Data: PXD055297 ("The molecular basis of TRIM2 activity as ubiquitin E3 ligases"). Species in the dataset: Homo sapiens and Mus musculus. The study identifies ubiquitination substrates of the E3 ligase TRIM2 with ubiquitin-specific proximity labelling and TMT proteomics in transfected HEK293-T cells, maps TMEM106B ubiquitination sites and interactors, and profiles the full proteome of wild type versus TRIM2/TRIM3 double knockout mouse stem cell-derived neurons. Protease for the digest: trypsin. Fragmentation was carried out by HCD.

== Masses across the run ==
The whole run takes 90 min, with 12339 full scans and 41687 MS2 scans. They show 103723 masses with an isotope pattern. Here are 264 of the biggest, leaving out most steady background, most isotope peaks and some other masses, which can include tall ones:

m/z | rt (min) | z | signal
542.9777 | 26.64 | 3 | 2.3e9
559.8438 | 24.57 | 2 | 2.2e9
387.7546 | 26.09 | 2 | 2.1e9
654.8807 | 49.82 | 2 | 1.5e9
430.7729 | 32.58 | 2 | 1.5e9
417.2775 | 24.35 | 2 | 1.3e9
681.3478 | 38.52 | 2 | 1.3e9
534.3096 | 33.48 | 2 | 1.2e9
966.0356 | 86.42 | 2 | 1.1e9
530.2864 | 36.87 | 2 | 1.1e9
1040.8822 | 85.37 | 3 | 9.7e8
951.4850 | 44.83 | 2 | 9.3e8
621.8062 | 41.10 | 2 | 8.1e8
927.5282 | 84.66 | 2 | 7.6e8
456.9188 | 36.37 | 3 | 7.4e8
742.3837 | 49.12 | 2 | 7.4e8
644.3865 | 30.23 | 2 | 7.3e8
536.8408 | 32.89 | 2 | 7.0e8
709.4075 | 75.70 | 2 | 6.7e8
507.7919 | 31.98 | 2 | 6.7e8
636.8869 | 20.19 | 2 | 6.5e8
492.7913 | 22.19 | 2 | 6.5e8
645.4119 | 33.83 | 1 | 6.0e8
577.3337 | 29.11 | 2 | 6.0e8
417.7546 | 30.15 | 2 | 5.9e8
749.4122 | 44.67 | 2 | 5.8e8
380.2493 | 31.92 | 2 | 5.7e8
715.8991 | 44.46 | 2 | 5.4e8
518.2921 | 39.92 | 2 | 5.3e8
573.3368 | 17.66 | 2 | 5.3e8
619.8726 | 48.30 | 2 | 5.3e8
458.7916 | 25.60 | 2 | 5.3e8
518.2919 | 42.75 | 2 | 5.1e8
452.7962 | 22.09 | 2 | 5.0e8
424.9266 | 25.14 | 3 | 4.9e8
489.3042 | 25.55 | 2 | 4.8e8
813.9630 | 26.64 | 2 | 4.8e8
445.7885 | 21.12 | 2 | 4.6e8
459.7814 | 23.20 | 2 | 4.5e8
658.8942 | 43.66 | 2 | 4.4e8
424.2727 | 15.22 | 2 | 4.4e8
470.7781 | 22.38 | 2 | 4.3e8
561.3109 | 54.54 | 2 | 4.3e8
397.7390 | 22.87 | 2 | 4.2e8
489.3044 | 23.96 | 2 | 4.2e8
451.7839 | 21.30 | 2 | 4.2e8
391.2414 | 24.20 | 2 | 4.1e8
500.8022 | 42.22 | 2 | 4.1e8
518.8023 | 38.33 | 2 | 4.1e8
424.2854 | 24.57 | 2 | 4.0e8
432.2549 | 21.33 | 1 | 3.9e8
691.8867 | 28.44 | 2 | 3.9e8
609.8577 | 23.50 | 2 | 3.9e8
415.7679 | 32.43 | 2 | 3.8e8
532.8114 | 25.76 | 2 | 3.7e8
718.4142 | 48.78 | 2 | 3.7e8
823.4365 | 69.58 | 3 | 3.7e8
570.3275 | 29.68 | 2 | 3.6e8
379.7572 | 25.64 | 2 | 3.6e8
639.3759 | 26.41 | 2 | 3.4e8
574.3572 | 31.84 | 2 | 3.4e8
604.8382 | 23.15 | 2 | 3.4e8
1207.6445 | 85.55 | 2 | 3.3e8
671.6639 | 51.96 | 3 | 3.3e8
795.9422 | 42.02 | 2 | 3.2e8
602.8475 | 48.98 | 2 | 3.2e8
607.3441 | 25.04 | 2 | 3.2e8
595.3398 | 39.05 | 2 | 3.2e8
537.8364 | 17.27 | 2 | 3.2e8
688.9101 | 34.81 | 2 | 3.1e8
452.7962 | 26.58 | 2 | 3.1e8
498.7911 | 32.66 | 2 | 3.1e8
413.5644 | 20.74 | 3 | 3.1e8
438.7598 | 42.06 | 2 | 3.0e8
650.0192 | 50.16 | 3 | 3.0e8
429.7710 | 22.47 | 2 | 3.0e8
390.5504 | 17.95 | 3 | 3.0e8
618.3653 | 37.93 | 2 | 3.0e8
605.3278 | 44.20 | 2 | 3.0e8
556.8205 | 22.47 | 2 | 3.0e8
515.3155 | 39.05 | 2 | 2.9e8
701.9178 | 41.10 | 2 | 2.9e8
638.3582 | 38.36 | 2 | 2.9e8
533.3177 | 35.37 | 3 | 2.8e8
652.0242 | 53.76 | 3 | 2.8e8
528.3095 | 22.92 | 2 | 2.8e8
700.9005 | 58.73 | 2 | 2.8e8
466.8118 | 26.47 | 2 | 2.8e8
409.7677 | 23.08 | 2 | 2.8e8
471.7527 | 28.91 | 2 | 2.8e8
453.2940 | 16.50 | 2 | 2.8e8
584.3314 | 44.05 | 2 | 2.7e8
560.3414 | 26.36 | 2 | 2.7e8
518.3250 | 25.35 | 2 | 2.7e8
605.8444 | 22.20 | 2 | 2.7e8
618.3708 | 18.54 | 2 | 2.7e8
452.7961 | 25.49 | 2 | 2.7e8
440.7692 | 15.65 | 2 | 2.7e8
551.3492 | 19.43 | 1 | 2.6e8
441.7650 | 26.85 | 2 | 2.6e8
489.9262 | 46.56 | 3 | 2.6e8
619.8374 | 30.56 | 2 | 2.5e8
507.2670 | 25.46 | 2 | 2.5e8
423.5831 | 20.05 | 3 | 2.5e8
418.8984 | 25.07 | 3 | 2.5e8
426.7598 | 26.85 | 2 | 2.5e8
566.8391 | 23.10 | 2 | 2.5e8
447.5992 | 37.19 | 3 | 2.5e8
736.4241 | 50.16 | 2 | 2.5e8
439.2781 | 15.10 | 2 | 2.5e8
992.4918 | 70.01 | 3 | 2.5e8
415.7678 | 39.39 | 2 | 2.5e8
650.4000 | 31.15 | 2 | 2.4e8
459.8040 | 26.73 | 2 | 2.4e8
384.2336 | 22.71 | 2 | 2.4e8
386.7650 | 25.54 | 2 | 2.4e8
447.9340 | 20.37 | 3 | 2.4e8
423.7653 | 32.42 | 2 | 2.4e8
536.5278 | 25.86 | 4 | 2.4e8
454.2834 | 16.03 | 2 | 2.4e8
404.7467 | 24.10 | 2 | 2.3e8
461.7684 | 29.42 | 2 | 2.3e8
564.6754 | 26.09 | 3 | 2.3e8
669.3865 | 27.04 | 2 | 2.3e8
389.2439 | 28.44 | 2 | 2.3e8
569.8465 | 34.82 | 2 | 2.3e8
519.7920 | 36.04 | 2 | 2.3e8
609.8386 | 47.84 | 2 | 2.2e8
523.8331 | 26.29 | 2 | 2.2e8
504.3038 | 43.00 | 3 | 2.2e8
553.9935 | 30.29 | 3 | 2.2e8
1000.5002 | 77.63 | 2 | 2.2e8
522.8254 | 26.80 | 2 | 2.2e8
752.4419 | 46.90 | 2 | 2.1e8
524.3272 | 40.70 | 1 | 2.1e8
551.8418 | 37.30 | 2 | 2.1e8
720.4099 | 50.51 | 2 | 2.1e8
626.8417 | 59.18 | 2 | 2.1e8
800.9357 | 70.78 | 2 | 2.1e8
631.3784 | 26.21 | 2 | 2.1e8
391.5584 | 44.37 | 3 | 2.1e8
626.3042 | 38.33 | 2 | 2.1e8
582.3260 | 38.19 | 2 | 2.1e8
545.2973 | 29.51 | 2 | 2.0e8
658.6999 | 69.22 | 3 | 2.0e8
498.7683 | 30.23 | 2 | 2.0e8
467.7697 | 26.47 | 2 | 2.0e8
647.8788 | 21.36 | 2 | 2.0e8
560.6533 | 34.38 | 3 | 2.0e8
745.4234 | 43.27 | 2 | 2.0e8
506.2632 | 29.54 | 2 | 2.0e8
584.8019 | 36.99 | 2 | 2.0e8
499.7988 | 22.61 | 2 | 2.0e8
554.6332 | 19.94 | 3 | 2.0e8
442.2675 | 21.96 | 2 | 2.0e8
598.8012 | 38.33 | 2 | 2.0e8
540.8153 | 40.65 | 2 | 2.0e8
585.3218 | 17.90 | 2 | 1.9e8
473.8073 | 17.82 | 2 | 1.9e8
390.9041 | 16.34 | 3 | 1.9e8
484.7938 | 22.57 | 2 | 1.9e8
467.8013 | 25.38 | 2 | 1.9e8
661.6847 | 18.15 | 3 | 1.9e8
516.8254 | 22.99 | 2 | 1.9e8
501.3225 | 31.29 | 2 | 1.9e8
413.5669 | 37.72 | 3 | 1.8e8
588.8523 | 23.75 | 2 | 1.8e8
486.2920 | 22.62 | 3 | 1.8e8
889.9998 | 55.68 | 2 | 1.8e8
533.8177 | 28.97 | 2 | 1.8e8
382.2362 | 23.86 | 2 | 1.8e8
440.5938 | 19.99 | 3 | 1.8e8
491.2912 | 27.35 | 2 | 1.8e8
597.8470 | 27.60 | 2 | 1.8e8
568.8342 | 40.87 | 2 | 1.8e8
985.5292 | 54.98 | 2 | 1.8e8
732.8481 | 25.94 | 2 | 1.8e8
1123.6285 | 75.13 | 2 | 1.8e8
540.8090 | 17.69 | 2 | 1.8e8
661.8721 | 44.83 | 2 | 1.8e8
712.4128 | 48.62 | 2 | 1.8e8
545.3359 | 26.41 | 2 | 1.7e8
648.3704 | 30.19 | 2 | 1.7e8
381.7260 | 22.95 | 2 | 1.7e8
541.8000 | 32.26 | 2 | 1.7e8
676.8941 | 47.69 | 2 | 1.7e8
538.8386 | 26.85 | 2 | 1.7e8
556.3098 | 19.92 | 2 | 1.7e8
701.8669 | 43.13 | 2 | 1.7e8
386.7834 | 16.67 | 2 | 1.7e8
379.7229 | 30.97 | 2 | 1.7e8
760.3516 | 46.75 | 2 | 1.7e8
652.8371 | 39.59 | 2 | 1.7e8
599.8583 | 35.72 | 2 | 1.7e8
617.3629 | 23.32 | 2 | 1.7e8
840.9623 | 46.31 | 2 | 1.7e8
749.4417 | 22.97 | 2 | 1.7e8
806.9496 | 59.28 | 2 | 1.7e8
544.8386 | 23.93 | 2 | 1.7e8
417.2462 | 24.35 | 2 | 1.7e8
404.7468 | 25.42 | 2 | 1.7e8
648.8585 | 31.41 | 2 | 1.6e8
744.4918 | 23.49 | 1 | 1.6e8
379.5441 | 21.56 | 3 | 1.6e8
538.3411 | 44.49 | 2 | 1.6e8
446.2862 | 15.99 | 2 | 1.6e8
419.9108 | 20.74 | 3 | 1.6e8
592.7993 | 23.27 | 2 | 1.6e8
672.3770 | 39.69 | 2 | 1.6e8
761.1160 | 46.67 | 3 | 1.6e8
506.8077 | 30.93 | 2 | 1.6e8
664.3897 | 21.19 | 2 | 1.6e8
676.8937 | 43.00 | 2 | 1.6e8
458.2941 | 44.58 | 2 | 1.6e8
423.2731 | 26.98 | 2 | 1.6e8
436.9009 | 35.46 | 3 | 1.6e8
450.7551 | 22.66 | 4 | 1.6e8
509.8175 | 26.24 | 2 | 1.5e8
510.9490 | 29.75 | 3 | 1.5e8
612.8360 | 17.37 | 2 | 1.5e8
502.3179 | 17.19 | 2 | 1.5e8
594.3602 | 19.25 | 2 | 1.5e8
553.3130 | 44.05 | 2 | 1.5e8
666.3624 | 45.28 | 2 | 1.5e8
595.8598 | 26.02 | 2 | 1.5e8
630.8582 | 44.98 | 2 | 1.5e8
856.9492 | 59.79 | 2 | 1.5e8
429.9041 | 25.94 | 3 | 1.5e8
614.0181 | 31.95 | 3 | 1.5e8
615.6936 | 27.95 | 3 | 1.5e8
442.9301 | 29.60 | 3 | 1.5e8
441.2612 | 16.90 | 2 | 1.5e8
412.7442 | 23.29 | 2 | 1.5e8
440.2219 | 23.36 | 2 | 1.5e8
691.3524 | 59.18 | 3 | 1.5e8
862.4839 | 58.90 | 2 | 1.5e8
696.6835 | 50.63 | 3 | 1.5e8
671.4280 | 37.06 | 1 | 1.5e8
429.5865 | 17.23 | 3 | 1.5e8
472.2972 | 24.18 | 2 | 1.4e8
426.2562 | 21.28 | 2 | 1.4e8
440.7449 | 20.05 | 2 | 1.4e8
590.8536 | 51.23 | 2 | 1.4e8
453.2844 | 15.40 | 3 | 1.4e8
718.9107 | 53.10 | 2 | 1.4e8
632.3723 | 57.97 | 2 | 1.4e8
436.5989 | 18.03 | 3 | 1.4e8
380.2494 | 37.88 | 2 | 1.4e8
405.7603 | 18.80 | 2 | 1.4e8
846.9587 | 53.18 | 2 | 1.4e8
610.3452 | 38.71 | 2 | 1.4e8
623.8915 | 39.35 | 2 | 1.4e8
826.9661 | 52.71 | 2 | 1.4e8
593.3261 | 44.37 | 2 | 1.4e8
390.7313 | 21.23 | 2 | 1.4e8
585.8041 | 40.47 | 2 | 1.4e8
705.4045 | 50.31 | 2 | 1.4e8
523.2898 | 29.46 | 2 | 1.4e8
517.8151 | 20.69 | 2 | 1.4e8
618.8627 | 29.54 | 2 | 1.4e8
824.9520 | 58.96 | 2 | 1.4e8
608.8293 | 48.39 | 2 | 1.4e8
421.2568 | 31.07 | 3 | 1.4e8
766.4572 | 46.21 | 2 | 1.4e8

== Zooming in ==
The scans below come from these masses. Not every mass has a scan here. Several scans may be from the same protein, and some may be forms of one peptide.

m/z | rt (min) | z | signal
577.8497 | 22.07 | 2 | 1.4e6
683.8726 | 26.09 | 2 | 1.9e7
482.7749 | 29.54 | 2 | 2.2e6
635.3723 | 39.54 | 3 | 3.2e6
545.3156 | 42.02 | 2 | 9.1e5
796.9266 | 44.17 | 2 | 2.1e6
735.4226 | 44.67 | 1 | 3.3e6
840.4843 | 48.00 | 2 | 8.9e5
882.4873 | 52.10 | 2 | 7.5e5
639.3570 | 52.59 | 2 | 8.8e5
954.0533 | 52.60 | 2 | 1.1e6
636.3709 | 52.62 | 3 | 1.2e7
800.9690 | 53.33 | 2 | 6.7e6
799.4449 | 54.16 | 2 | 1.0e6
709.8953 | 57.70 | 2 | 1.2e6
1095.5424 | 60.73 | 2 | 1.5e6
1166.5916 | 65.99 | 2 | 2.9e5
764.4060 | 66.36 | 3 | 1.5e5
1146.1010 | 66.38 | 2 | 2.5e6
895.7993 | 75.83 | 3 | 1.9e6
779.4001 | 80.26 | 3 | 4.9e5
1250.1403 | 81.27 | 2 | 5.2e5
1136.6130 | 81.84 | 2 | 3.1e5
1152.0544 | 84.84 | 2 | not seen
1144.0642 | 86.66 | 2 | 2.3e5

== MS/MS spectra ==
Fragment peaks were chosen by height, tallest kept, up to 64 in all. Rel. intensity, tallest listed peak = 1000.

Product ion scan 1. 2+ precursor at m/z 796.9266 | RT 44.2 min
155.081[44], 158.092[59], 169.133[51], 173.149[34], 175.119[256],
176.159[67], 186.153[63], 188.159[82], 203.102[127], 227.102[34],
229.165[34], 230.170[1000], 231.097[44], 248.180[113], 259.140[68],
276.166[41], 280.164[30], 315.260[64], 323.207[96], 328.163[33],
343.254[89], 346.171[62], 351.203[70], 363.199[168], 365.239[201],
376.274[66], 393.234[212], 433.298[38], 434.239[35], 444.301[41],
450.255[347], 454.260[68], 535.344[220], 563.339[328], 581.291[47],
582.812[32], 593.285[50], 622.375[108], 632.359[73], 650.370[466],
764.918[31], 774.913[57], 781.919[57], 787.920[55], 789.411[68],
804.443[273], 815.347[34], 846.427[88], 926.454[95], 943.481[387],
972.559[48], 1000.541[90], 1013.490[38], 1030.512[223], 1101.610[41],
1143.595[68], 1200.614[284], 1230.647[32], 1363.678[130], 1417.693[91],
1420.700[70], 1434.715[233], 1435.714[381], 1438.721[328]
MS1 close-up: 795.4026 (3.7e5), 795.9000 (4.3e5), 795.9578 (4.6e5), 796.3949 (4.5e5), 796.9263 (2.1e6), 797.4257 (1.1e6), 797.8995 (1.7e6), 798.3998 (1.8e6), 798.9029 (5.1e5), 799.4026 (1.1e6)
Rank 1: [TMT6plex]-YGLSPGPVTESTR 0.99
From: Inner nuclear membrane protein Man1 (Lemd3, Q9WU40)
Peaks accounted for:
175.119 y1
276.166 y2
363.199 y3
593.285 y5
789.411 y7
846.427 y8
943.481 y9
1030.512 y10
1143.595 y11
1200.614 y12
393.234 b1
450.255 b2
563.339 b3
650.370 b4
804.443 b6
1101.610 b9
1230.647 b10
158.092 y1-NH3
259.140 y2-NH3
346.171 y3-NH3
926.454 y9-NH3
1013.490 y10-NH3
632.359 b4-H2O
365.239 a1
535.344 a3
622.375 a4
787.920 precursor-H2O++
155.081 internal-PG
203.102 internal-TE-CO
231.097 internal-TE
351.203 internal-PGPV
581.291 internal-PGPVTE
230.170 whole tag

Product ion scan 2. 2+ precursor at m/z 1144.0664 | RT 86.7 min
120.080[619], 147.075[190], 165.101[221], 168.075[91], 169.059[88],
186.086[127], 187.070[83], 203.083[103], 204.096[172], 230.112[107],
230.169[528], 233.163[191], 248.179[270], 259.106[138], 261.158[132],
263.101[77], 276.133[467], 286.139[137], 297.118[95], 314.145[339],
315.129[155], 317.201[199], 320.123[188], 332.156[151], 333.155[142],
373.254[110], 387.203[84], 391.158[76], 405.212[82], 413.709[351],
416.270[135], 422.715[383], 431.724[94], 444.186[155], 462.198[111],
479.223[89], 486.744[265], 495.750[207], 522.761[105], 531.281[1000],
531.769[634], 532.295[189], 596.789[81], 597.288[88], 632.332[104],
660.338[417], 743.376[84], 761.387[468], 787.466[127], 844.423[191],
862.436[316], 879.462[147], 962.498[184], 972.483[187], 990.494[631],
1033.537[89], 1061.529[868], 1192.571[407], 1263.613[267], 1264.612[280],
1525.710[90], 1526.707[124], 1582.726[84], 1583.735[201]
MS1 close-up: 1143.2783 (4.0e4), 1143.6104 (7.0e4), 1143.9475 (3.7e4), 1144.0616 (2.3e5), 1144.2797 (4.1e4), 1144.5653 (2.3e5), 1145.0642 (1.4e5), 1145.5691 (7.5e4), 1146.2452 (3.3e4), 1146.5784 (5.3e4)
Rank 1: [TMT6plex]-SVDETTQAMAFDGIIFQGQ 0.90
From: Splicing factor U2AF 65 kDa subunit (U2af2, P26369)
Peaks accounted for:
147.075 y1
204.096 y2
332.156 y3
479.223 y4
317.201 b1
416.270 b2
660.338 b4
761.387 b5
862.436 b6
990.494 b7
1061.529 b8
1192.571 b9
1263.613 b10
1525.710 b12
1582.726 b13
186.086 y2-H2O
187.070 y2-NH3
314.145 y3-H2O
315.129 y3-NH3
462.198 y4-NH3
743.376 b5-H2O
844.423 b6-H2O
972.483 b7-H2O
962.498 a7
1033.537 a8
203.083 internal-AM
230.112 internal-TQ
233.163 internal-IF-CO
261.158 internal-IF
263.101 internal-FD
276.133 internal-FQ
286.139 internal-DGI
320.123 internal-FDG
333.155 internal-FQG
391.158 internal-AFDG
120.080 imm(F)
230.169 whole tag
1264.612 b10 iso1
1526.707 b12 iso1

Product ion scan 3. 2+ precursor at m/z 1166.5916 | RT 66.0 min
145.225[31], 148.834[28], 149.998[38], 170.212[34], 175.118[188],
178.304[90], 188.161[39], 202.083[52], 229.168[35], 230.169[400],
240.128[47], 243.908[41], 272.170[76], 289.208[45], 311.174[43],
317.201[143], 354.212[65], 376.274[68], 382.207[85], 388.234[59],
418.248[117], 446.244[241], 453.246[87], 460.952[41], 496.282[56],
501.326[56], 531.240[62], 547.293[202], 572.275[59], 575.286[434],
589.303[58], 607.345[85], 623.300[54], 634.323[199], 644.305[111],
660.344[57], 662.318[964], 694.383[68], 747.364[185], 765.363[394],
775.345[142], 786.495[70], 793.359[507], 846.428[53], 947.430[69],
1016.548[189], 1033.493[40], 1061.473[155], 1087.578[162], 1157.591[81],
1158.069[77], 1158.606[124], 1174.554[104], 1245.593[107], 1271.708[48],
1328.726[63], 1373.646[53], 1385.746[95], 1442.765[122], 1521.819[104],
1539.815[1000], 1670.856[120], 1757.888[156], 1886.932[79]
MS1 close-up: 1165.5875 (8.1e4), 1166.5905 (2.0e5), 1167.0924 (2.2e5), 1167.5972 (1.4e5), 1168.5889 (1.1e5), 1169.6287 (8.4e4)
Rank 1: [TMT6plex]-SEESMPGGGLAAGLVSANSNVR 0.99
From: Ral GTPase-activating protein subunit alpha-1 (Ralgapa1, Q6GYP7)
Peaks accounted for:
175.118 y1
388.234 y3
589.303 y5
660.344 y6
747.364 y7
846.428 y8
1016.548 y10
1087.578 y11
1158.606 y12
1271.708 y13
1328.726 y14
1385.746 y15
1442.765 y16
1539.815 y17
1670.856 y18
1757.888 y19
1886.932 y20
317.201 b1
446.244 b2
575.286 b3
662.318 b4
793.359 b5
947.430 b7
1061.473 b9
1174.554 b10
1245.593 b11
1373.646 b13
572.275 y5-NH3
1521.819 y17-H2O
644.305 b4-H2O
775.345 b5-H2O
289.208 a1
418.248 a2
547.293 a3
634.323 a4
765.363 a5
1157.591 precursor-H2O++
1158.069 precursor-NH3++
202.083 internal-NS
382.207 internal-PGGGL
453.246 internal-PGGGLA
230.169 whole tag

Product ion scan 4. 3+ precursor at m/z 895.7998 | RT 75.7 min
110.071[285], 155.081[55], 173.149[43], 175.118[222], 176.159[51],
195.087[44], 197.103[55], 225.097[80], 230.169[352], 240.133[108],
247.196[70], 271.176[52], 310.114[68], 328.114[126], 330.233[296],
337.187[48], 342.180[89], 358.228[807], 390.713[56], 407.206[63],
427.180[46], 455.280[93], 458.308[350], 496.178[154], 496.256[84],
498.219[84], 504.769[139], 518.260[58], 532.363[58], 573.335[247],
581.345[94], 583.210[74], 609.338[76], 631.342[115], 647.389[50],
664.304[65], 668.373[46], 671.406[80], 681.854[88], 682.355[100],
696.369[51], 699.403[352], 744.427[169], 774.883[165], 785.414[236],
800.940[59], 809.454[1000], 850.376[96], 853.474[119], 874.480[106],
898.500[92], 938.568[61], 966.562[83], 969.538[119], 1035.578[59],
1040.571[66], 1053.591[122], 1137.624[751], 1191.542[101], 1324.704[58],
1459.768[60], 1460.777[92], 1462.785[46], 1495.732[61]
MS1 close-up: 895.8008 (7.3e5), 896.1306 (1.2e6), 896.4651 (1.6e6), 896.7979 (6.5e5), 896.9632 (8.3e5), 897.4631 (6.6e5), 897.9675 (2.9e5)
Rank 1: [TMT6plex]-QPPFPGLSHGDADPAALPDDVALR 0.99
From: Acyl-coenzyme A diphosphatase NUDT19 (Nudt19, P11930)
Peaks accounted for:
175.118 y1
458.308 y4
573.335 y5
785.414 y7
898.500 y8
969.538 y9
1040.571 y10
1137.624 y11
1495.732 y15
358.228 b1
455.280 b2
699.403 b4
853.474 b6
966.562 b7
1053.591 b8
681.854 b11++
774.883 b13++
271.176 y2-NH3
1035.578 b8-H2O
330.233 a1
671.406 a4
938.568 a7
155.081 internal-PG
195.087 internal-HG
197.103 internal-SH-CO
225.097 internal-SH
240.133 internal-PAA
310.114 internal-HGD
328.114 internal-PDD
342.180 internal-PPF
427.180 internal-PDDV
496.256 internal-PPFPG
498.219 internal-PDDVA
609.338 internal-PPFPGL
110.071 imm(H)
230.169 whole tag
682.355 b11++ iso1

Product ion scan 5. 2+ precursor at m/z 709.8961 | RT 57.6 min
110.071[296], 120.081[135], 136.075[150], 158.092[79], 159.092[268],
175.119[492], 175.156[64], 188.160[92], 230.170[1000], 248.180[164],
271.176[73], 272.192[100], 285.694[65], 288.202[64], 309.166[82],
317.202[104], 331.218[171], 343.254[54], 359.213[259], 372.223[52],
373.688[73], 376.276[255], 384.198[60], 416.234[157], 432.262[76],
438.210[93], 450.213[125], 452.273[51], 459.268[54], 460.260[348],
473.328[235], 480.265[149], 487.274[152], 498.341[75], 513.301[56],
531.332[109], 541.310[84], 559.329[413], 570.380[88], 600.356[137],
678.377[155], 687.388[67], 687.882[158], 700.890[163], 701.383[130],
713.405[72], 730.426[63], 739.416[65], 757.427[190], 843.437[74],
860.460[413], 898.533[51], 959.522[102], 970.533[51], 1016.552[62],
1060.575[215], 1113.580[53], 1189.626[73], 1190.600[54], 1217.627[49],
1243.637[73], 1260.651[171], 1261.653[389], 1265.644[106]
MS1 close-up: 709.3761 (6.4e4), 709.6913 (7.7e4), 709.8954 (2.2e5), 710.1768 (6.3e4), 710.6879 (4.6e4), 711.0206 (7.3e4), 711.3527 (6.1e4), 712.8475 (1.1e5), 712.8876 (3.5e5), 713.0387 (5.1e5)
Rank 1: [TMT6plex]-ETVPTWSTIR 0.99
From: Ral GTPase-activating protein subunit alpha-1 (Ralgapa1, Q6GYP7)
Peaks accounted for:
175.119 y1
288.202 y2
860.460 y7
959.522 y8
480.265 y8++
1060.575 y9
359.213 b1
460.260 b2
559.329 b3
757.427 b5
158.092 y1-NH3
271.176 y2-NH3
372.223 y3-NH3
373.688 y6-NH3++
843.437 y7-NH3
541.310 b3-H2O
739.416 b5-H2O
1113.580 b8-H2O
331.218 a1
432.262 a2
531.332 a3
700.890 precursor-H2O++
701.383 precursor-NH3++
159.092 imm(W)
230.170 whole tag

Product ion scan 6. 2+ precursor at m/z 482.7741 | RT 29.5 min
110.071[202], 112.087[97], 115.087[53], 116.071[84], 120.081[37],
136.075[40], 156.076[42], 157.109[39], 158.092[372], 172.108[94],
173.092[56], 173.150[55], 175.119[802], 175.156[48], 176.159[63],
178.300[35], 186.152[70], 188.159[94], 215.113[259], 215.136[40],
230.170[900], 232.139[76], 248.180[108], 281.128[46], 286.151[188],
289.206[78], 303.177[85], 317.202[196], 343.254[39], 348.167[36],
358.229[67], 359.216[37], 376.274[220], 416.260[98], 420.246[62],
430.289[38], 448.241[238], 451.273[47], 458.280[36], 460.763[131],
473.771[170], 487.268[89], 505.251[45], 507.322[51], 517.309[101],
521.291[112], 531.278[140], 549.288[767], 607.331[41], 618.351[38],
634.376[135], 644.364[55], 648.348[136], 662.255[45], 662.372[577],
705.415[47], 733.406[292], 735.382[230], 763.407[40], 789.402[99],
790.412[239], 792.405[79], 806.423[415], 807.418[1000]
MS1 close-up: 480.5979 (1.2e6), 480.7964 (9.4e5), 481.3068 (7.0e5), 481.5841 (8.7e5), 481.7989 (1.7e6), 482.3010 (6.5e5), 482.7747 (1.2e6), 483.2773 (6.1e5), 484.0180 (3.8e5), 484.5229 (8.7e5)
Rank 1: [TMT6plex]-SMTLAGR 0.99
From: Ral GTPase-activating protein subunit alpha-1 (Ralgapa1, Q6GYP7)
Peaks accounted for:
175.119 y1
232.139 y2
303.177 y3
416.260 y4
517.309 y5
648.348 y6
317.202 b1
448.241 b2
549.288 b3
662.372 b4
733.406 b5
157.109 y1-H2O
158.092 y1-NH3
215.113 y2-NH3
286.151 y3-NH3
531.278 b3-H2O
644.364 b4-H2O
289.206 a1
420.246 a2
521.291 a3
634.376 a4
705.415 a5
473.771 precursor-H2O++
112.087 imm(R-NH3)
230.170 whole tag

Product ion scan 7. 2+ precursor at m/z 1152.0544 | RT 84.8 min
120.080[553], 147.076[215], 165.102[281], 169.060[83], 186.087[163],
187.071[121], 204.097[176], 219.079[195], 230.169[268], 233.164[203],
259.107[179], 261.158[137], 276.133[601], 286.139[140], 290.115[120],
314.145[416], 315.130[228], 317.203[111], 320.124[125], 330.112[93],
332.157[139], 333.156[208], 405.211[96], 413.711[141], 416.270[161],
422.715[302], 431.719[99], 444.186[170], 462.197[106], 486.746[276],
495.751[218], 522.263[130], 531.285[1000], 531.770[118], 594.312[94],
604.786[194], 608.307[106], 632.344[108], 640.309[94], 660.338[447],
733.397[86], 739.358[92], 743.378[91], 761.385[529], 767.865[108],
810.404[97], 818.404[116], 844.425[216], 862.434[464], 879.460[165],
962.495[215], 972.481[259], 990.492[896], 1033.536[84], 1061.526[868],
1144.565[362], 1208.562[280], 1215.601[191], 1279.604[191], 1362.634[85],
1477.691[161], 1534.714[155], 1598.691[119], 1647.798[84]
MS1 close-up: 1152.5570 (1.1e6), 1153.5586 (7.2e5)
Relative to scan 2, the neutral mass is about 15.98 Da heavier. Shared peaks include scan 2's b4, b5, b6, b7, b8, y1, y2 and y3. Shifted by that mass: that scan's b9 to 1208.562, b10 to 1279.604.
Rank 1: [TMT6plex]-SVDETTQAM[Oxidation]AFDGIIFQGQ 0.99
From: Splicing factor U2AF 65 kDa subunit (U2af2, P26369)
Peaks accounted for:
147.076 y1
204.097 y2
332.157 y3
317.203 b1
416.270 b2
660.338 b4
761.385 b5
862.434 b6
990.492 b7
1061.526 b8
1208.562 b9
1279.604 b10
186.087 y2-H2O
187.071 y2-NH3
314.145 y3-H2O
315.130 y3-NH3
462.197 y4-NH3
743.378 b5-H2O
844.425 b6-H2O
972.481 b7-H2O
1144.565 b9-CH4SO
1215.601 b10-CH4SO
1477.691 b12-CH4SO
1534.714 b13-CH4SO
1647.798 b14-CH4SO
632.344 a4
962.495 a7
1033.536 a8
219.079 internal-AM[Oxidation]
233.164 internal-IF-CO
261.158 internal-IF
276.133 internal-FQ
286.139 internal-DGI
290.115 internal-AM[Oxidation]A
320.124 internal-FDG
333.156 internal-FQG
120.080 imm(F)
230.169 whole tag

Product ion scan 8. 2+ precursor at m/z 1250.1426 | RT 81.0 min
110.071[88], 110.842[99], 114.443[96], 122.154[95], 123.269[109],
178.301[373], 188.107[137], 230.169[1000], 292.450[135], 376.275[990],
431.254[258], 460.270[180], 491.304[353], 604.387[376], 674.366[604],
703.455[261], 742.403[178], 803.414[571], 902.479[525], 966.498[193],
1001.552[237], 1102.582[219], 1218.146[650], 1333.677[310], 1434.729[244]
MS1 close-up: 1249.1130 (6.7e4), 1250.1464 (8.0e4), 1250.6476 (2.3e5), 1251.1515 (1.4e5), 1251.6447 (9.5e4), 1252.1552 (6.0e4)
Rank 1: [TMT6plex]-M[Oxidation]FVDEVVTGQEC[Carbamidomethyl]GVVLDK[TMT6plex] 0.90
From: Alanine--tRNA ligase, cytoplasmic (Aars1, Q8BGQ7)
Peaks accounted for:
376.275 y1
491.304 y2
604.387 y3
703.455 y4
1434.729 y11
1001.552 y7-H2O
674.366 b4-CH4SO
803.414 b5-CH4SO
902.479 b6-CH4SO
1218.146 precursor-CH4SO++
230.169 whole tag

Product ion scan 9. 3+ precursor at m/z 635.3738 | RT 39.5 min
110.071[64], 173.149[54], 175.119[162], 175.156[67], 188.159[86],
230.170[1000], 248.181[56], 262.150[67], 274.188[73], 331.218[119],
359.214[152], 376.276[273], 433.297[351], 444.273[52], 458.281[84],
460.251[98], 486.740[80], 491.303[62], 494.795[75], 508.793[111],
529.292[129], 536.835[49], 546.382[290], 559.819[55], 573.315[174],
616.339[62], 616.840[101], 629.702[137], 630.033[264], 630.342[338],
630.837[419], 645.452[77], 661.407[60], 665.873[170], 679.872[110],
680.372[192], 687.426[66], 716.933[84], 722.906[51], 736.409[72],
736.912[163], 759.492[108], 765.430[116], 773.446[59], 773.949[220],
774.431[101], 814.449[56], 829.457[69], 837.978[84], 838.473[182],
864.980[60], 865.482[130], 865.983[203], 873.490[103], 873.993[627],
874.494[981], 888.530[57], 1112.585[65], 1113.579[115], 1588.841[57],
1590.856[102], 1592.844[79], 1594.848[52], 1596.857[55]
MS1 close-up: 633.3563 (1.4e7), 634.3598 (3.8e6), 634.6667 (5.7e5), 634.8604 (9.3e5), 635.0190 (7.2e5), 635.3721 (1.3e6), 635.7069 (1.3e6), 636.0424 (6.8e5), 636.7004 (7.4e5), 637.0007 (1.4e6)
Rank 1: [TMT6plex]-ENGK[TMT6plex]EENVLGK[TMT6plex] 0.99
From: Tyrosine-protein kinase BAZ1B (Baz1b, Q9Z277)
Peaks accounted for:
376.276 y1
433.297 y2
546.382 y3
645.452 y4
759.492 y5
888.530 y6
773.446 y10++
359.214 b1
444.273 b4++
508.793 b5++
573.315 b6++
630.342 b7++
679.872 b8++
736.409 b9++
331.218 a1
629.702 precursor-NH3+++
230.170 whole tag
630.033 precursor-NH3+++ iso1

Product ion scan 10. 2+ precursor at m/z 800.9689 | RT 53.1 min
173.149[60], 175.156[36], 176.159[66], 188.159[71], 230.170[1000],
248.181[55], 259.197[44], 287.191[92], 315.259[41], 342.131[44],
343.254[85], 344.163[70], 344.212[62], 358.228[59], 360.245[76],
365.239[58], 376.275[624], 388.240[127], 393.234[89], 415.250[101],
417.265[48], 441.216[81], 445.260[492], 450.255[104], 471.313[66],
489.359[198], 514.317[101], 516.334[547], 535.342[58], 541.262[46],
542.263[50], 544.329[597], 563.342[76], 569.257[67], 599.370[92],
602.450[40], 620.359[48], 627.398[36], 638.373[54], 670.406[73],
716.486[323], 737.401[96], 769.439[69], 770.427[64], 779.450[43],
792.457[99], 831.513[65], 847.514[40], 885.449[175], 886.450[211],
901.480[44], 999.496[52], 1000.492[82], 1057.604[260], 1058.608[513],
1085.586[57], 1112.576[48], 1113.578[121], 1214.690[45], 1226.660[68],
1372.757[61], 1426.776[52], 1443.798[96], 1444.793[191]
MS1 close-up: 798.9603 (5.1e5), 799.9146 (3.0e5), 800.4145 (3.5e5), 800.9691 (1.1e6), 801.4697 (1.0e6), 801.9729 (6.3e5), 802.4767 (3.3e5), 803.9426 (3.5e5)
Rank 1: [TMT6plex]-GTGVPEDGGLIK[TMT6plex] 0.99
From: Inner nuclear membrane protein Man1 (Lemd3, Q9WU40)
Peaks accounted for:
376.275 y1
489.359 y2
716.486 y5
831.513 y6
1057.604 y8
287.191 b1
388.240 b2
445.260 b3
544.329 b4
770.427 b6
885.449 b7
999.496 b9
1112.576 b10
259.197 a1
360.245 a2
417.265 a3
516.334 a4
792.457 precursor-NH3++
342.131 internal-PED
569.257 internal-PEDGGL
230.170 whole tag

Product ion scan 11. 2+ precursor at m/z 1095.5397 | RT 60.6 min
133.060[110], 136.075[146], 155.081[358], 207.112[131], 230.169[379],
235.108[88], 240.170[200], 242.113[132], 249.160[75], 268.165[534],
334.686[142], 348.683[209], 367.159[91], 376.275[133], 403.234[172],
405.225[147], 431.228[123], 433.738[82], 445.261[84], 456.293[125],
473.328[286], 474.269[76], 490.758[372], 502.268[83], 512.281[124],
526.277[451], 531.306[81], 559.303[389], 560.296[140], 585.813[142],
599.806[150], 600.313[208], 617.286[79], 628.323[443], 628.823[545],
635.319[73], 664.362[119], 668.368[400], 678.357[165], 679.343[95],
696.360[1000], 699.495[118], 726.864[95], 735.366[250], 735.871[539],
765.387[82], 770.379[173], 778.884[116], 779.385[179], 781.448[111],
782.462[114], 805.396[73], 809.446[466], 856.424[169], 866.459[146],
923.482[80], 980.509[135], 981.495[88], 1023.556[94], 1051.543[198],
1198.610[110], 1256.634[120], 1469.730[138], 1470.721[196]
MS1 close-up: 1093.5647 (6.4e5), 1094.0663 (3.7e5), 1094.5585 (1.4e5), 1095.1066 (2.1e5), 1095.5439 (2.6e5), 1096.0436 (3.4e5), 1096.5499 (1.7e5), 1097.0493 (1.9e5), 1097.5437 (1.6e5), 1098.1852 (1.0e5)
Rank 1: [TMT6plex]-TNNHIGGGAFGVDSPGLYAN 0.99
From: Inner nuclear membrane protein Man1 (Lemd3, Q9WU40)
Peaks accounted for:
133.060 y1
367.159 y3
445.261 b2
559.303 b3
696.360 b4
809.446 b5
866.459 b6
923.482 b7
980.509 b8
1051.543 b9
1198.610 b10
599.806 b10++
628.323 b11++
1469.730 b13
735.366 b13++
778.884 b14++
617.286 y6-NH3
678.357 b4-H2O
770.379 b14-NH3++
531.306 a3
668.368 a4
781.448 a5
1023.556 a9
242.113 internal-SPG
268.165 internal-PGL
431.228 internal-PGLY
136.075 imm(Y)
230.169 whole tag
600.313 b10++ iso1
628.823 b11++ iso1
779.385 b14++ iso1
1470.721 b13 iso1

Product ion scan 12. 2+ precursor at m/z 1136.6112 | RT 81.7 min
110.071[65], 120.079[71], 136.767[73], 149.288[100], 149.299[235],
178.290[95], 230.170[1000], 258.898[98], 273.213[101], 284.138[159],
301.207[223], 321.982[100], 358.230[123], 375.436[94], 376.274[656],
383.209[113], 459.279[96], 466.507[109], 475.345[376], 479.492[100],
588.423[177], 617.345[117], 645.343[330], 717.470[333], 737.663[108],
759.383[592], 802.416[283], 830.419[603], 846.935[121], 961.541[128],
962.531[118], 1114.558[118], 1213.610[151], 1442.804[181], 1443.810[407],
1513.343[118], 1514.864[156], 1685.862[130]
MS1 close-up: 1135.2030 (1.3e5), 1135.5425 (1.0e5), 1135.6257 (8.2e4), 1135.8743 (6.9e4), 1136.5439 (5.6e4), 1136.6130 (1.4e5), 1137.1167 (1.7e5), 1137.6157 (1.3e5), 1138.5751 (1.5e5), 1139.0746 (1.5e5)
Rank 1: [TMT6plex]-AGTGENAPWVVEDELVK[TMT6plex] 0.99
From: Tyrosine-protein kinase BAZ1B (Baz1b, Q9Z277)
Peaks accounted for:
376.274 y1
475.345 y2
588.423 y3
717.470 y4
961.541 y6
1442.804 y10
301.207 b1
358.230 b2
459.279 b3
645.343 b5
759.383 b6
830.419 b7
273.213 a1
617.345 a5
284.138 internal-PW
383.209 internal-PWV
230.170 whole tag

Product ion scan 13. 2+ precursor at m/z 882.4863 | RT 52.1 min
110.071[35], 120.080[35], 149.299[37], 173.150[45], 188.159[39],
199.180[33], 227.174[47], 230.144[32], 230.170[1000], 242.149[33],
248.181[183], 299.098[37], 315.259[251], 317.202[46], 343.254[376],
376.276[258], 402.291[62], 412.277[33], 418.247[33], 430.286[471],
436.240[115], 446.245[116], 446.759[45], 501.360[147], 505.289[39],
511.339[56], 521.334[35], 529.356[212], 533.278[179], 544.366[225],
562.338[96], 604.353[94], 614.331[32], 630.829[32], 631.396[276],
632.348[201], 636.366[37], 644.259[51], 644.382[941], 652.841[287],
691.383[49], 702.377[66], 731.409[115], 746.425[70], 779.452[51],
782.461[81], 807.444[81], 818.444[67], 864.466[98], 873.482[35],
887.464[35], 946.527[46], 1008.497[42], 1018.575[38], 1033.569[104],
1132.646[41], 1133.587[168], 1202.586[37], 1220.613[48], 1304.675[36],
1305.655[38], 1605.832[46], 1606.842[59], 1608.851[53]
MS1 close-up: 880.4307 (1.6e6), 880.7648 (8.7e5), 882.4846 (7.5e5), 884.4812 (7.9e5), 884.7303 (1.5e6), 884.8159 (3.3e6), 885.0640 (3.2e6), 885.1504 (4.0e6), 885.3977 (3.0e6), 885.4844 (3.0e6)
Rank 1: [TMT6plex]-SESVVSSLDSPAK[TMT6plex] 0.90
From: Citron Rho-interacting kinase (Cit, P49025)
Peaks accounted for:
376.276 y1
544.366 y3
631.396 y4
746.425 y5
946.527 y7
1033.569 y8
1132.646 y9
317.202 b1
446.245 b2
533.278 b3
632.348 b4
731.409 b5
818.444 b6
1018.575 b8
1133.587 b9
1220.613 b10
430.286 y2-NH3
614.331 b4-H2O
887.464 b7-H2O
418.247 a2
505.289 a3
604.353 a4
873.482 precursor-H2O++
230.170 whole tag

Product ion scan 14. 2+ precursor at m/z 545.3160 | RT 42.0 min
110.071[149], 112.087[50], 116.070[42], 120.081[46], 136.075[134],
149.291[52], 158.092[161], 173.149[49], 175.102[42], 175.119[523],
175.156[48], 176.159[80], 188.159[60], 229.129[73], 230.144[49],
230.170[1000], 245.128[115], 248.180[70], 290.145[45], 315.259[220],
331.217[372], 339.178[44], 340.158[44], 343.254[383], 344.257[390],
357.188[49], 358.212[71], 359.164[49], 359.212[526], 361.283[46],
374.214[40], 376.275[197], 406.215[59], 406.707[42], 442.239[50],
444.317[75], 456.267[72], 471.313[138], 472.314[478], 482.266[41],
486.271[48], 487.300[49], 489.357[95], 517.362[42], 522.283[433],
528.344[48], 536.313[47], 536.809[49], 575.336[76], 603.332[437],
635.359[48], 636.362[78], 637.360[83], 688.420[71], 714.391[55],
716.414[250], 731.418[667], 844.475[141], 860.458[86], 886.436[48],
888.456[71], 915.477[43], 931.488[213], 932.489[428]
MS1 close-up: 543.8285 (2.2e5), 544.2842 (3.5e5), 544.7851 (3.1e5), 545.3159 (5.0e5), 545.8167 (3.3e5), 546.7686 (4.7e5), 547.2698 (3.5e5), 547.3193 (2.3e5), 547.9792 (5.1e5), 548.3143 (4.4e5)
Rank 1: [TMT6plex]-EPFIQAR 0.85 / something else 0.15
From: Ral GTPase-activating protein subunit alpha-1 (Ralgapa1, Q6GYP7)
Peaks accounted for:
175.119 y1
374.214 y3
487.300 y4
731.418 y6
359.212 b1
456.267 b2
603.332 b3
716.414 b4
844.475 b5
158.092 y1-NH3
229.129 y2-NH3
357.188 y3-NH3
714.391 y6-NH3
331.217 a1
575.336 a3
688.420 a4
536.313 precursor-H2O++
358.212 internal-PFI
486.271 internal-PFIQ
112.087 imm(R-NH3)
120.081 imm(F)
230.170 whole tag

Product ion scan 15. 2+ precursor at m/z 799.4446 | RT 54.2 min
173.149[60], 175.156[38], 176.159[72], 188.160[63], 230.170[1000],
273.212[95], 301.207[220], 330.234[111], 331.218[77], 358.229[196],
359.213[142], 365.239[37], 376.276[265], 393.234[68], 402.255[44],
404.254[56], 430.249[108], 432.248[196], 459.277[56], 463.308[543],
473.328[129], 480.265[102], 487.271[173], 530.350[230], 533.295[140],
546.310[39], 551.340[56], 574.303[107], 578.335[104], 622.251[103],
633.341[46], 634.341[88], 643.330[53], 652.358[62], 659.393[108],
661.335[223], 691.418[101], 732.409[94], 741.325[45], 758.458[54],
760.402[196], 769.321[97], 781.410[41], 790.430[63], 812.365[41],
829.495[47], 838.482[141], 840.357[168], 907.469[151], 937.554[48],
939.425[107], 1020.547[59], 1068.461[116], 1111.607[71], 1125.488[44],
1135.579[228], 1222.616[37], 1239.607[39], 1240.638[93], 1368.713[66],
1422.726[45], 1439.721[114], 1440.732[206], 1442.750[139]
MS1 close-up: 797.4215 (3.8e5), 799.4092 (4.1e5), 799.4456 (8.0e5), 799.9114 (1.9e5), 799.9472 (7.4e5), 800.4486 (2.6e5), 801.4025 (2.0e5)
Rank 1: [TMT6plex]-QESSVFLDSK[TMT6plex] 0.99
From: Arf-GAP with coiled-coil, ANK repeat and PH domain-containing protein 2 (Acap2, Q6ZQK5)
Peaks accounted for:
376.276 y1
463.308 y2
578.335 y3
691.418 y4
838.482 y5
937.554 y6
1111.607 y8
358.229 b1
487.271 b2
574.303 b3
661.335 b4
760.402 b5
907.469 b6
1020.547 b7
1135.579 b8
1222.616 b9
643.330 b4-H2O
330.234 a1
459.277 a2
546.310 a3
633.341 a4
732.409 a5
790.430 precursor-H2O++
230.170 whole tag

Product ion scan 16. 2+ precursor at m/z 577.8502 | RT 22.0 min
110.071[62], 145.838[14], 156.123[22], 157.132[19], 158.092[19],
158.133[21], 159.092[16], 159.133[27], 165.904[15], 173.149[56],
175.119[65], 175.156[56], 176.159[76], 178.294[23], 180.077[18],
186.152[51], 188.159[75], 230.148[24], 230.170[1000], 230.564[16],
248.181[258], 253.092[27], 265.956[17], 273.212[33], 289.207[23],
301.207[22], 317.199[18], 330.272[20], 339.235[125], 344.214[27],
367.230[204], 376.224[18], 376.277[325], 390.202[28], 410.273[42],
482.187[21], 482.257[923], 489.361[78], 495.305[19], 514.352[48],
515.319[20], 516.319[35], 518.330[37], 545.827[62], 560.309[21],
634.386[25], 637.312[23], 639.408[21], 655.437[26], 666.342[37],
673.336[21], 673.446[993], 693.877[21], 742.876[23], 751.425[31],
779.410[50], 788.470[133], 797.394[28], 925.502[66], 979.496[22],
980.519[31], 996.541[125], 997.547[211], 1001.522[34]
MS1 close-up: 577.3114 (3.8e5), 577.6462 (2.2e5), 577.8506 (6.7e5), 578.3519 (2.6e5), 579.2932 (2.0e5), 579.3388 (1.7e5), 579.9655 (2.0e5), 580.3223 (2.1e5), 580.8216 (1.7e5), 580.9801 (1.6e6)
Rank 1: unknown

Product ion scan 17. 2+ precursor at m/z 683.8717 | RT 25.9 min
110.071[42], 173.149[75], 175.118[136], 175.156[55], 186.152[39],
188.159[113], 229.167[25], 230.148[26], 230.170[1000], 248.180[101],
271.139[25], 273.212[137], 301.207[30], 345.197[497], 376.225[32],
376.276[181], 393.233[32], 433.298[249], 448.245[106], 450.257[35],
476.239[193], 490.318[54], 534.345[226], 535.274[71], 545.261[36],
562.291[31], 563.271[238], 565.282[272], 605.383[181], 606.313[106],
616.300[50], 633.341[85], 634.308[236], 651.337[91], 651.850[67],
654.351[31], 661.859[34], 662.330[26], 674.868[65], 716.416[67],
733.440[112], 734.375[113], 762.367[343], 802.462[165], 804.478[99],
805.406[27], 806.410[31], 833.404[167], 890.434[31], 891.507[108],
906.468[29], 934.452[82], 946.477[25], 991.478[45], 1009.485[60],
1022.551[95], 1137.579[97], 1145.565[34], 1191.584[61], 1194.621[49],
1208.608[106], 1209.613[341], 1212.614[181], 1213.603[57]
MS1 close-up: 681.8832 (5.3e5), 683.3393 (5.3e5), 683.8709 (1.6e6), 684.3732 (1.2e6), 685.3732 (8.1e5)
Rank 1: [TMT6plex]-DMSAQATGK[TMT6plex] 0.99
From: Alanine--tRNA ligase, cytoplasmic (Aars1, Q8BGQ7)
Peaks accounted for:
376.276 y1
433.298 y2
534.345 y3
605.383 y4
733.440 y5
804.478 y6
891.507 y7
1022.551 y8
345.197 b1
476.239 b2
563.271 b3
634.308 b4
762.367 b5
833.404 b6
934.452 b7
991.478 b8
716.416 y5-NH3
545.261 b3-H2O
616.300 b4-H2O
448.245 a2
535.274 a3
606.313 a4
734.375 a5
805.406 a6
674.868 precursor-H2O++
271.139 internal-AQA
230.170 whole tag

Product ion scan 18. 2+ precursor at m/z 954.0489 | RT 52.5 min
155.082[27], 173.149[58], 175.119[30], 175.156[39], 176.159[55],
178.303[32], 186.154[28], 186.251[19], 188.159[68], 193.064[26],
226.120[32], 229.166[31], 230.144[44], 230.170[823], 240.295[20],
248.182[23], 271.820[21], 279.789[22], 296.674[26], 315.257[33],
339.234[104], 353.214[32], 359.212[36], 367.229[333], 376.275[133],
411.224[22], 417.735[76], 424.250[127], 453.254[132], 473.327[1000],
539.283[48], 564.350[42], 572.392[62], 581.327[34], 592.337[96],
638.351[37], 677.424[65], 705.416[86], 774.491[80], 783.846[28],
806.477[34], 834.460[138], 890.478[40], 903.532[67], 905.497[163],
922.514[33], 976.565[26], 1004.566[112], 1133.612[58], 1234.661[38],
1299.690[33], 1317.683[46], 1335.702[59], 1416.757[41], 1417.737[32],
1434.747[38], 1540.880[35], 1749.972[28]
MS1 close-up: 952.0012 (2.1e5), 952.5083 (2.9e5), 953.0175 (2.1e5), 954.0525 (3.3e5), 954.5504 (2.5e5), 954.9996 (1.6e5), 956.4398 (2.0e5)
Rank 1: [TMT6plex]-HGPALEAVETTVPK[TMT6plex] 0.99
From: Tyrosine-protein kinase BAZ1B (Baz1b, Q9Z277)
Peaks accounted for:
376.275 y1
473.327 y2
572.392 y3
774.491 y5
903.532 y6
1540.880 y13
367.229 b1
424.250 b2
592.337 b4
705.416 b5
834.460 b6
905.497 b7
453.254 b7++
1004.566 b8
1133.612 b9
1234.661 b10
1335.702 b11
1317.683 b11-H2O
1416.757 b12-H2O
339.234 a1
677.424 a5
155.082 internal-GP
226.120 internal-GPA
411.224 internal-PALE
581.327 internal-PALEAV
230.170 whole tag

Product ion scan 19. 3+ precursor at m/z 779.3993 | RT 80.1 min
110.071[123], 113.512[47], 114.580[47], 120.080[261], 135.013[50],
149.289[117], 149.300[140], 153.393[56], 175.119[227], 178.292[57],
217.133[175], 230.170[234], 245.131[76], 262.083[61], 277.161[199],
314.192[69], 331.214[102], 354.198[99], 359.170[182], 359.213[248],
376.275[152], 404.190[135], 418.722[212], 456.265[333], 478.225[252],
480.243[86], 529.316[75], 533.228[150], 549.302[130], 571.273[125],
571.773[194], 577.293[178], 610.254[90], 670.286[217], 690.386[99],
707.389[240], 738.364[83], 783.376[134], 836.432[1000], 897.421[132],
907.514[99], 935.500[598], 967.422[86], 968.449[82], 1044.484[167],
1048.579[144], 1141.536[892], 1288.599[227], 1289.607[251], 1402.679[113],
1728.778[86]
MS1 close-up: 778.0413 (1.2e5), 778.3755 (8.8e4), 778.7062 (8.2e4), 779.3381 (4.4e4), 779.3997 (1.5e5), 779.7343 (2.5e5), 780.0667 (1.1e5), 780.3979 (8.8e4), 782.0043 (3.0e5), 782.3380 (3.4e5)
Rank 1: [TMT6plex]-EPPPGEVIFPFNIHENDR 0.99
From: Importin-8 (Ipo8, Q7TMY7)
Peaks accounted for:
175.119 y1
404.190 y3
533.228 y4
670.286 y5
783.376 y6
897.421 y7
1044.484 y8
1141.536 y9
571.273 y9++
1288.599 y10
359.213 b1
456.265 b2
707.389 b5
836.432 b6
935.500 b7
1048.579 b8
331.214 a1
359.170 internal-PFN
480.243 internal-PPGEV
577.293 internal-PPPGEV
110.071 imm(H)
120.080 imm(F)
230.170 whole tag
1289.607 y10 iso1

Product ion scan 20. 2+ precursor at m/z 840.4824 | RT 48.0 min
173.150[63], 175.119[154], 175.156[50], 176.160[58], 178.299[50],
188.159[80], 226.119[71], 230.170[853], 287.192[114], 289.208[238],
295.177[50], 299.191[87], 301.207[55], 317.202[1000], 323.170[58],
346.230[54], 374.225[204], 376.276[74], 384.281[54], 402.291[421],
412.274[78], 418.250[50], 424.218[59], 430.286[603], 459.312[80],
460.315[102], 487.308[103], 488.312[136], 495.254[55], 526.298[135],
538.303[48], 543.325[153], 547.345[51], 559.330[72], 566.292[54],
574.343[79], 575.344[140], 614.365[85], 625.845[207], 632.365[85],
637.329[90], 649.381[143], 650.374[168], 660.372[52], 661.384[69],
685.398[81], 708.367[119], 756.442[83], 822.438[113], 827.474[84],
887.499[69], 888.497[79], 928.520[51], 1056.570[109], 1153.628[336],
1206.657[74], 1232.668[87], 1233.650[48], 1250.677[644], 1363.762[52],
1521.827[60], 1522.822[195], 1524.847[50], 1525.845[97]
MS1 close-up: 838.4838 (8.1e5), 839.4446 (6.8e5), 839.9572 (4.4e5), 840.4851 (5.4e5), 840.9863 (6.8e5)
Rank 1: [TMT6plex]-SLPPGATAAAAPGTLR 0.99
From: Inner nuclear membrane protein Man1 (Lemd3, Q9WU40)
Peaks accounted for:
175.119 y1
543.325 y5
614.365 y6
685.398 y7
756.442 y8
827.474 y9
928.520 y10
1056.570 y12
1153.628 y13
1250.677 y14
625.845 y14++
1363.762 y15
317.202 b1
430.286 b2
526.298 y5-NH3
1232.668 y14-H2O
1233.650 y14-NH3
412.274 b2-H2O
289.208 a1
402.291 a2
226.119 internal-PGA
323.170 internal-PPGA
424.218 internal-PPGAT
495.254 internal-PPGATA
230.170 whole tag

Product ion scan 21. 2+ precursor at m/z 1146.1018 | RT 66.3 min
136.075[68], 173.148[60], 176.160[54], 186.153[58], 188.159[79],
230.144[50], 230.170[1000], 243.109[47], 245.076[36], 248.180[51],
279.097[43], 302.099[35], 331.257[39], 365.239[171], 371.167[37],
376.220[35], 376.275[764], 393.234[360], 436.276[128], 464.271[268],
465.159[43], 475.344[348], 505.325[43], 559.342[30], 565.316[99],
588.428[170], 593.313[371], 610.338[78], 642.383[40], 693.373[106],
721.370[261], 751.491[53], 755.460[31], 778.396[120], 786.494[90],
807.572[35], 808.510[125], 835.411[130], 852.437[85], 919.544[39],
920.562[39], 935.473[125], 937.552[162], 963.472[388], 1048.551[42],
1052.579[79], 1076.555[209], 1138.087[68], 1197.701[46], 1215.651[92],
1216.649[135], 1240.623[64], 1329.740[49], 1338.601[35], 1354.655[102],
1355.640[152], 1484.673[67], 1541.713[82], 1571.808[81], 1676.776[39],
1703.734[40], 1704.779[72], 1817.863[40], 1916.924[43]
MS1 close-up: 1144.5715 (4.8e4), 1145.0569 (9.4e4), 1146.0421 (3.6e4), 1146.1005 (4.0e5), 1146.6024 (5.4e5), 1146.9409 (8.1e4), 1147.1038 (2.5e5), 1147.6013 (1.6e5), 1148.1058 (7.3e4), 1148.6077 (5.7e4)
Rank 1: [TMT6plex]-YAEQGGQIYDEGYLVK[TMT6plex] 0.99
From: Alanine--tRNA ligase, cytoplasmic (Aars1, Q8BGQ7)
Peaks accounted for:
376.275 y1
475.344 y2
588.428 y3
751.491 y4
808.510 y5
937.552 y6
1052.579 y7
1215.651 y8
393.234 b1
464.271 b2
593.313 b3
721.370 b4
778.396 b5
835.411 b6
963.472 b7
1076.555 b8
1354.655 b10
919.544 y6-H2O
365.239 a1
436.276 a2
565.316 a3
693.373 a4
935.473 a7
243.109 internal-QGG
245.076 internal-DE
279.097 internal-YD
302.099 internal-DEG
371.167 internal-QGGQ
376.220 internal-YLV
465.159 internal-YDEG
136.075 imm(Y)
230.170 whole tag
1216.649 y8 iso1

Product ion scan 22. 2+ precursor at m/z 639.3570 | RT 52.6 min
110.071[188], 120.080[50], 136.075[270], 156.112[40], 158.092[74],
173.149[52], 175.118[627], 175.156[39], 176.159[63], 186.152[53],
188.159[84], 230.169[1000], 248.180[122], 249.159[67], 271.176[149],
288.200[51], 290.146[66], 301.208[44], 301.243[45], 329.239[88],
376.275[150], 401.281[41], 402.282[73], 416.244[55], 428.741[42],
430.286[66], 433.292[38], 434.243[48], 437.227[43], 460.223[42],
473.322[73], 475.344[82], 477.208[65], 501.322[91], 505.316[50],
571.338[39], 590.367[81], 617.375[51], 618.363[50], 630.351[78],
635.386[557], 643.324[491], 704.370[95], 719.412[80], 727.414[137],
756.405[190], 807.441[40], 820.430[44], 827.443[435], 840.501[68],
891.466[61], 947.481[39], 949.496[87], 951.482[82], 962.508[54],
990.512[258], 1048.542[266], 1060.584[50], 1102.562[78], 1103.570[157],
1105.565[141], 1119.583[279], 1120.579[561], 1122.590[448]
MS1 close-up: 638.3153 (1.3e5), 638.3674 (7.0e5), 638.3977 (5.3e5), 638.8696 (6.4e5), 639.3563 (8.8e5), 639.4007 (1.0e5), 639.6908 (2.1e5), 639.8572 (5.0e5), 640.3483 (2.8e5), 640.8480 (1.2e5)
Rank 1: [TMT6plex]-PGSGDLAYLR 0.99
From: Inner nuclear membrane protein Man1 (Lemd3, Q9WU40)
Peaks accounted for:
175.118 y1
288.200 y2
635.386 y5
807.441 y7
951.482 y9
643.324 b5
756.405 b6
827.443 b7
990.512 b8
158.092 y1-NH3
271.176 y2-NH3
434.243 y3-NH3
618.363 y5-NH3
962.508 a8
630.351 precursor-H2O++
136.075 imm(Y)
230.169 whole tag

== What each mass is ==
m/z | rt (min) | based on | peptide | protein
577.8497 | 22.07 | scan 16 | no label | -
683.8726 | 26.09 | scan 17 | [TMT6plex]-DMSAQATGK[TMT6plex] | Aars1
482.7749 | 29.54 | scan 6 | [TMT6plex]-SMTLAGR | Ralgapa1
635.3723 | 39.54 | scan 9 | [TMT6plex]-ENGK[TMT6plex]EENVLGK[TMT6plex] | Baz1b
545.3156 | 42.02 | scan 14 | [TMT6plex]-EPFIQAR | Ralgapa1
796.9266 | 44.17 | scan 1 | [TMT6plex]-YGLSPGPVTESTR | Lemd3
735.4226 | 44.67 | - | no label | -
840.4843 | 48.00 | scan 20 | [TMT6plex]-SLPPGATAAAAPGTLR | Lemd3
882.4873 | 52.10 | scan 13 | [TMT6plex]-SESVVSSLDSPAK[TMT6plex] | Cit
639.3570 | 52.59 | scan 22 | [TMT6plex]-PGSGDLAYLR | Lemd3
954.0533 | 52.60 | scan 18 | [TMT6plex]-HGPALEAVETTVPK[TMT6plex] | Baz1b
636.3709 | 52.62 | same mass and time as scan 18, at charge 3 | [TMT6plex]-HGPALEAVETTVPK[TMT6plex] | Baz1b
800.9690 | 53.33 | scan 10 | [TMT6plex]-GTGVPEDGGLIK[TMT6plex] | Lemd3
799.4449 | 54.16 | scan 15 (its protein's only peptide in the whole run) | [TMT6plex]-QESSVFLDSK[TMT6plex] | Acap2 (rests on one peptide)
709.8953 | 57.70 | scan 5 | [TMT6plex]-ETVPTWSTIR | Ralgapa1
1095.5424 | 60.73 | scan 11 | [TMT6plex]-TNNHIGGGAFGVDSPGLYAN | Lemd3
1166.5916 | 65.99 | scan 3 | [TMT6plex]-SEESMPGGGLAAGLVSANSNVR | Ralgapa1
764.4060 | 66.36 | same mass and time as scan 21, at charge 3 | [TMT6plex]-YAEQGGQIYDEGYLVK[TMT6plex] | Aars1
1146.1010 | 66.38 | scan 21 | [TMT6plex]-YAEQGGQIYDEGYLVK[TMT6plex] | Aars1
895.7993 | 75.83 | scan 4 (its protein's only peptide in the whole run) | [TMT6plex]-QPPFPGLSHGDADPAALPDDVALR | Nudt19 (rests on one peptide)
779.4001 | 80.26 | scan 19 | [TMT6plex]-EPPPGEVIFPFNIHENDR | Ipo8
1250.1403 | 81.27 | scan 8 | [TMT6plex]-M[Oxidation]FVDEVVTGQEC[Carbamidomethyl]GVVLDK[TMT6plex] | Aars1
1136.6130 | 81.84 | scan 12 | [TMT6plex]-AGTGENAPWVVEDELVK[TMT6plex] | Baz1b
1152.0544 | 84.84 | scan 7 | [TMT6plex]-SVDETTQAM[Oxidation]AFDGIIFQGQ | U2af2
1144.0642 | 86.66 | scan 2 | [TMT6plex]-SVDETTQAMAFDGIIFQGQ | U2af2

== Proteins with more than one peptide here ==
- Scans 1, 10, 11, 20 and 22: 5 peptides of Inner nuclear membrane protein Man1 (Lemd3, Q9WU40). These scans cover residues 25-37, 88-97, 399-434 and 508-519 of its 921 residues.
- Scans 3, 5, 6 and 14: 4 peptides of Ral GTPase-activating protein subunit alpha-1 (Ralgapa1, Q6GYP7). These scans cover residues 296-302, 608-614, 1574-1595 and 1665-1674 of its 2035 residues.
- Scans 8, 17 and 21: 3 peptides of Alanine--tRNA ligase, cytoplasmic (Aars1, Q8BGQ7). These scans cover residues 514-531, 535-550 and 935-943 of its 968 residues.
- Scans 9, 12 and 18: 3 peptides of Tyrosine-protein kinase BAZ1B (Baz1b, Q9Z277). These scans cover residues 264-280, 808-818 and 972-985 of its 1479 residues.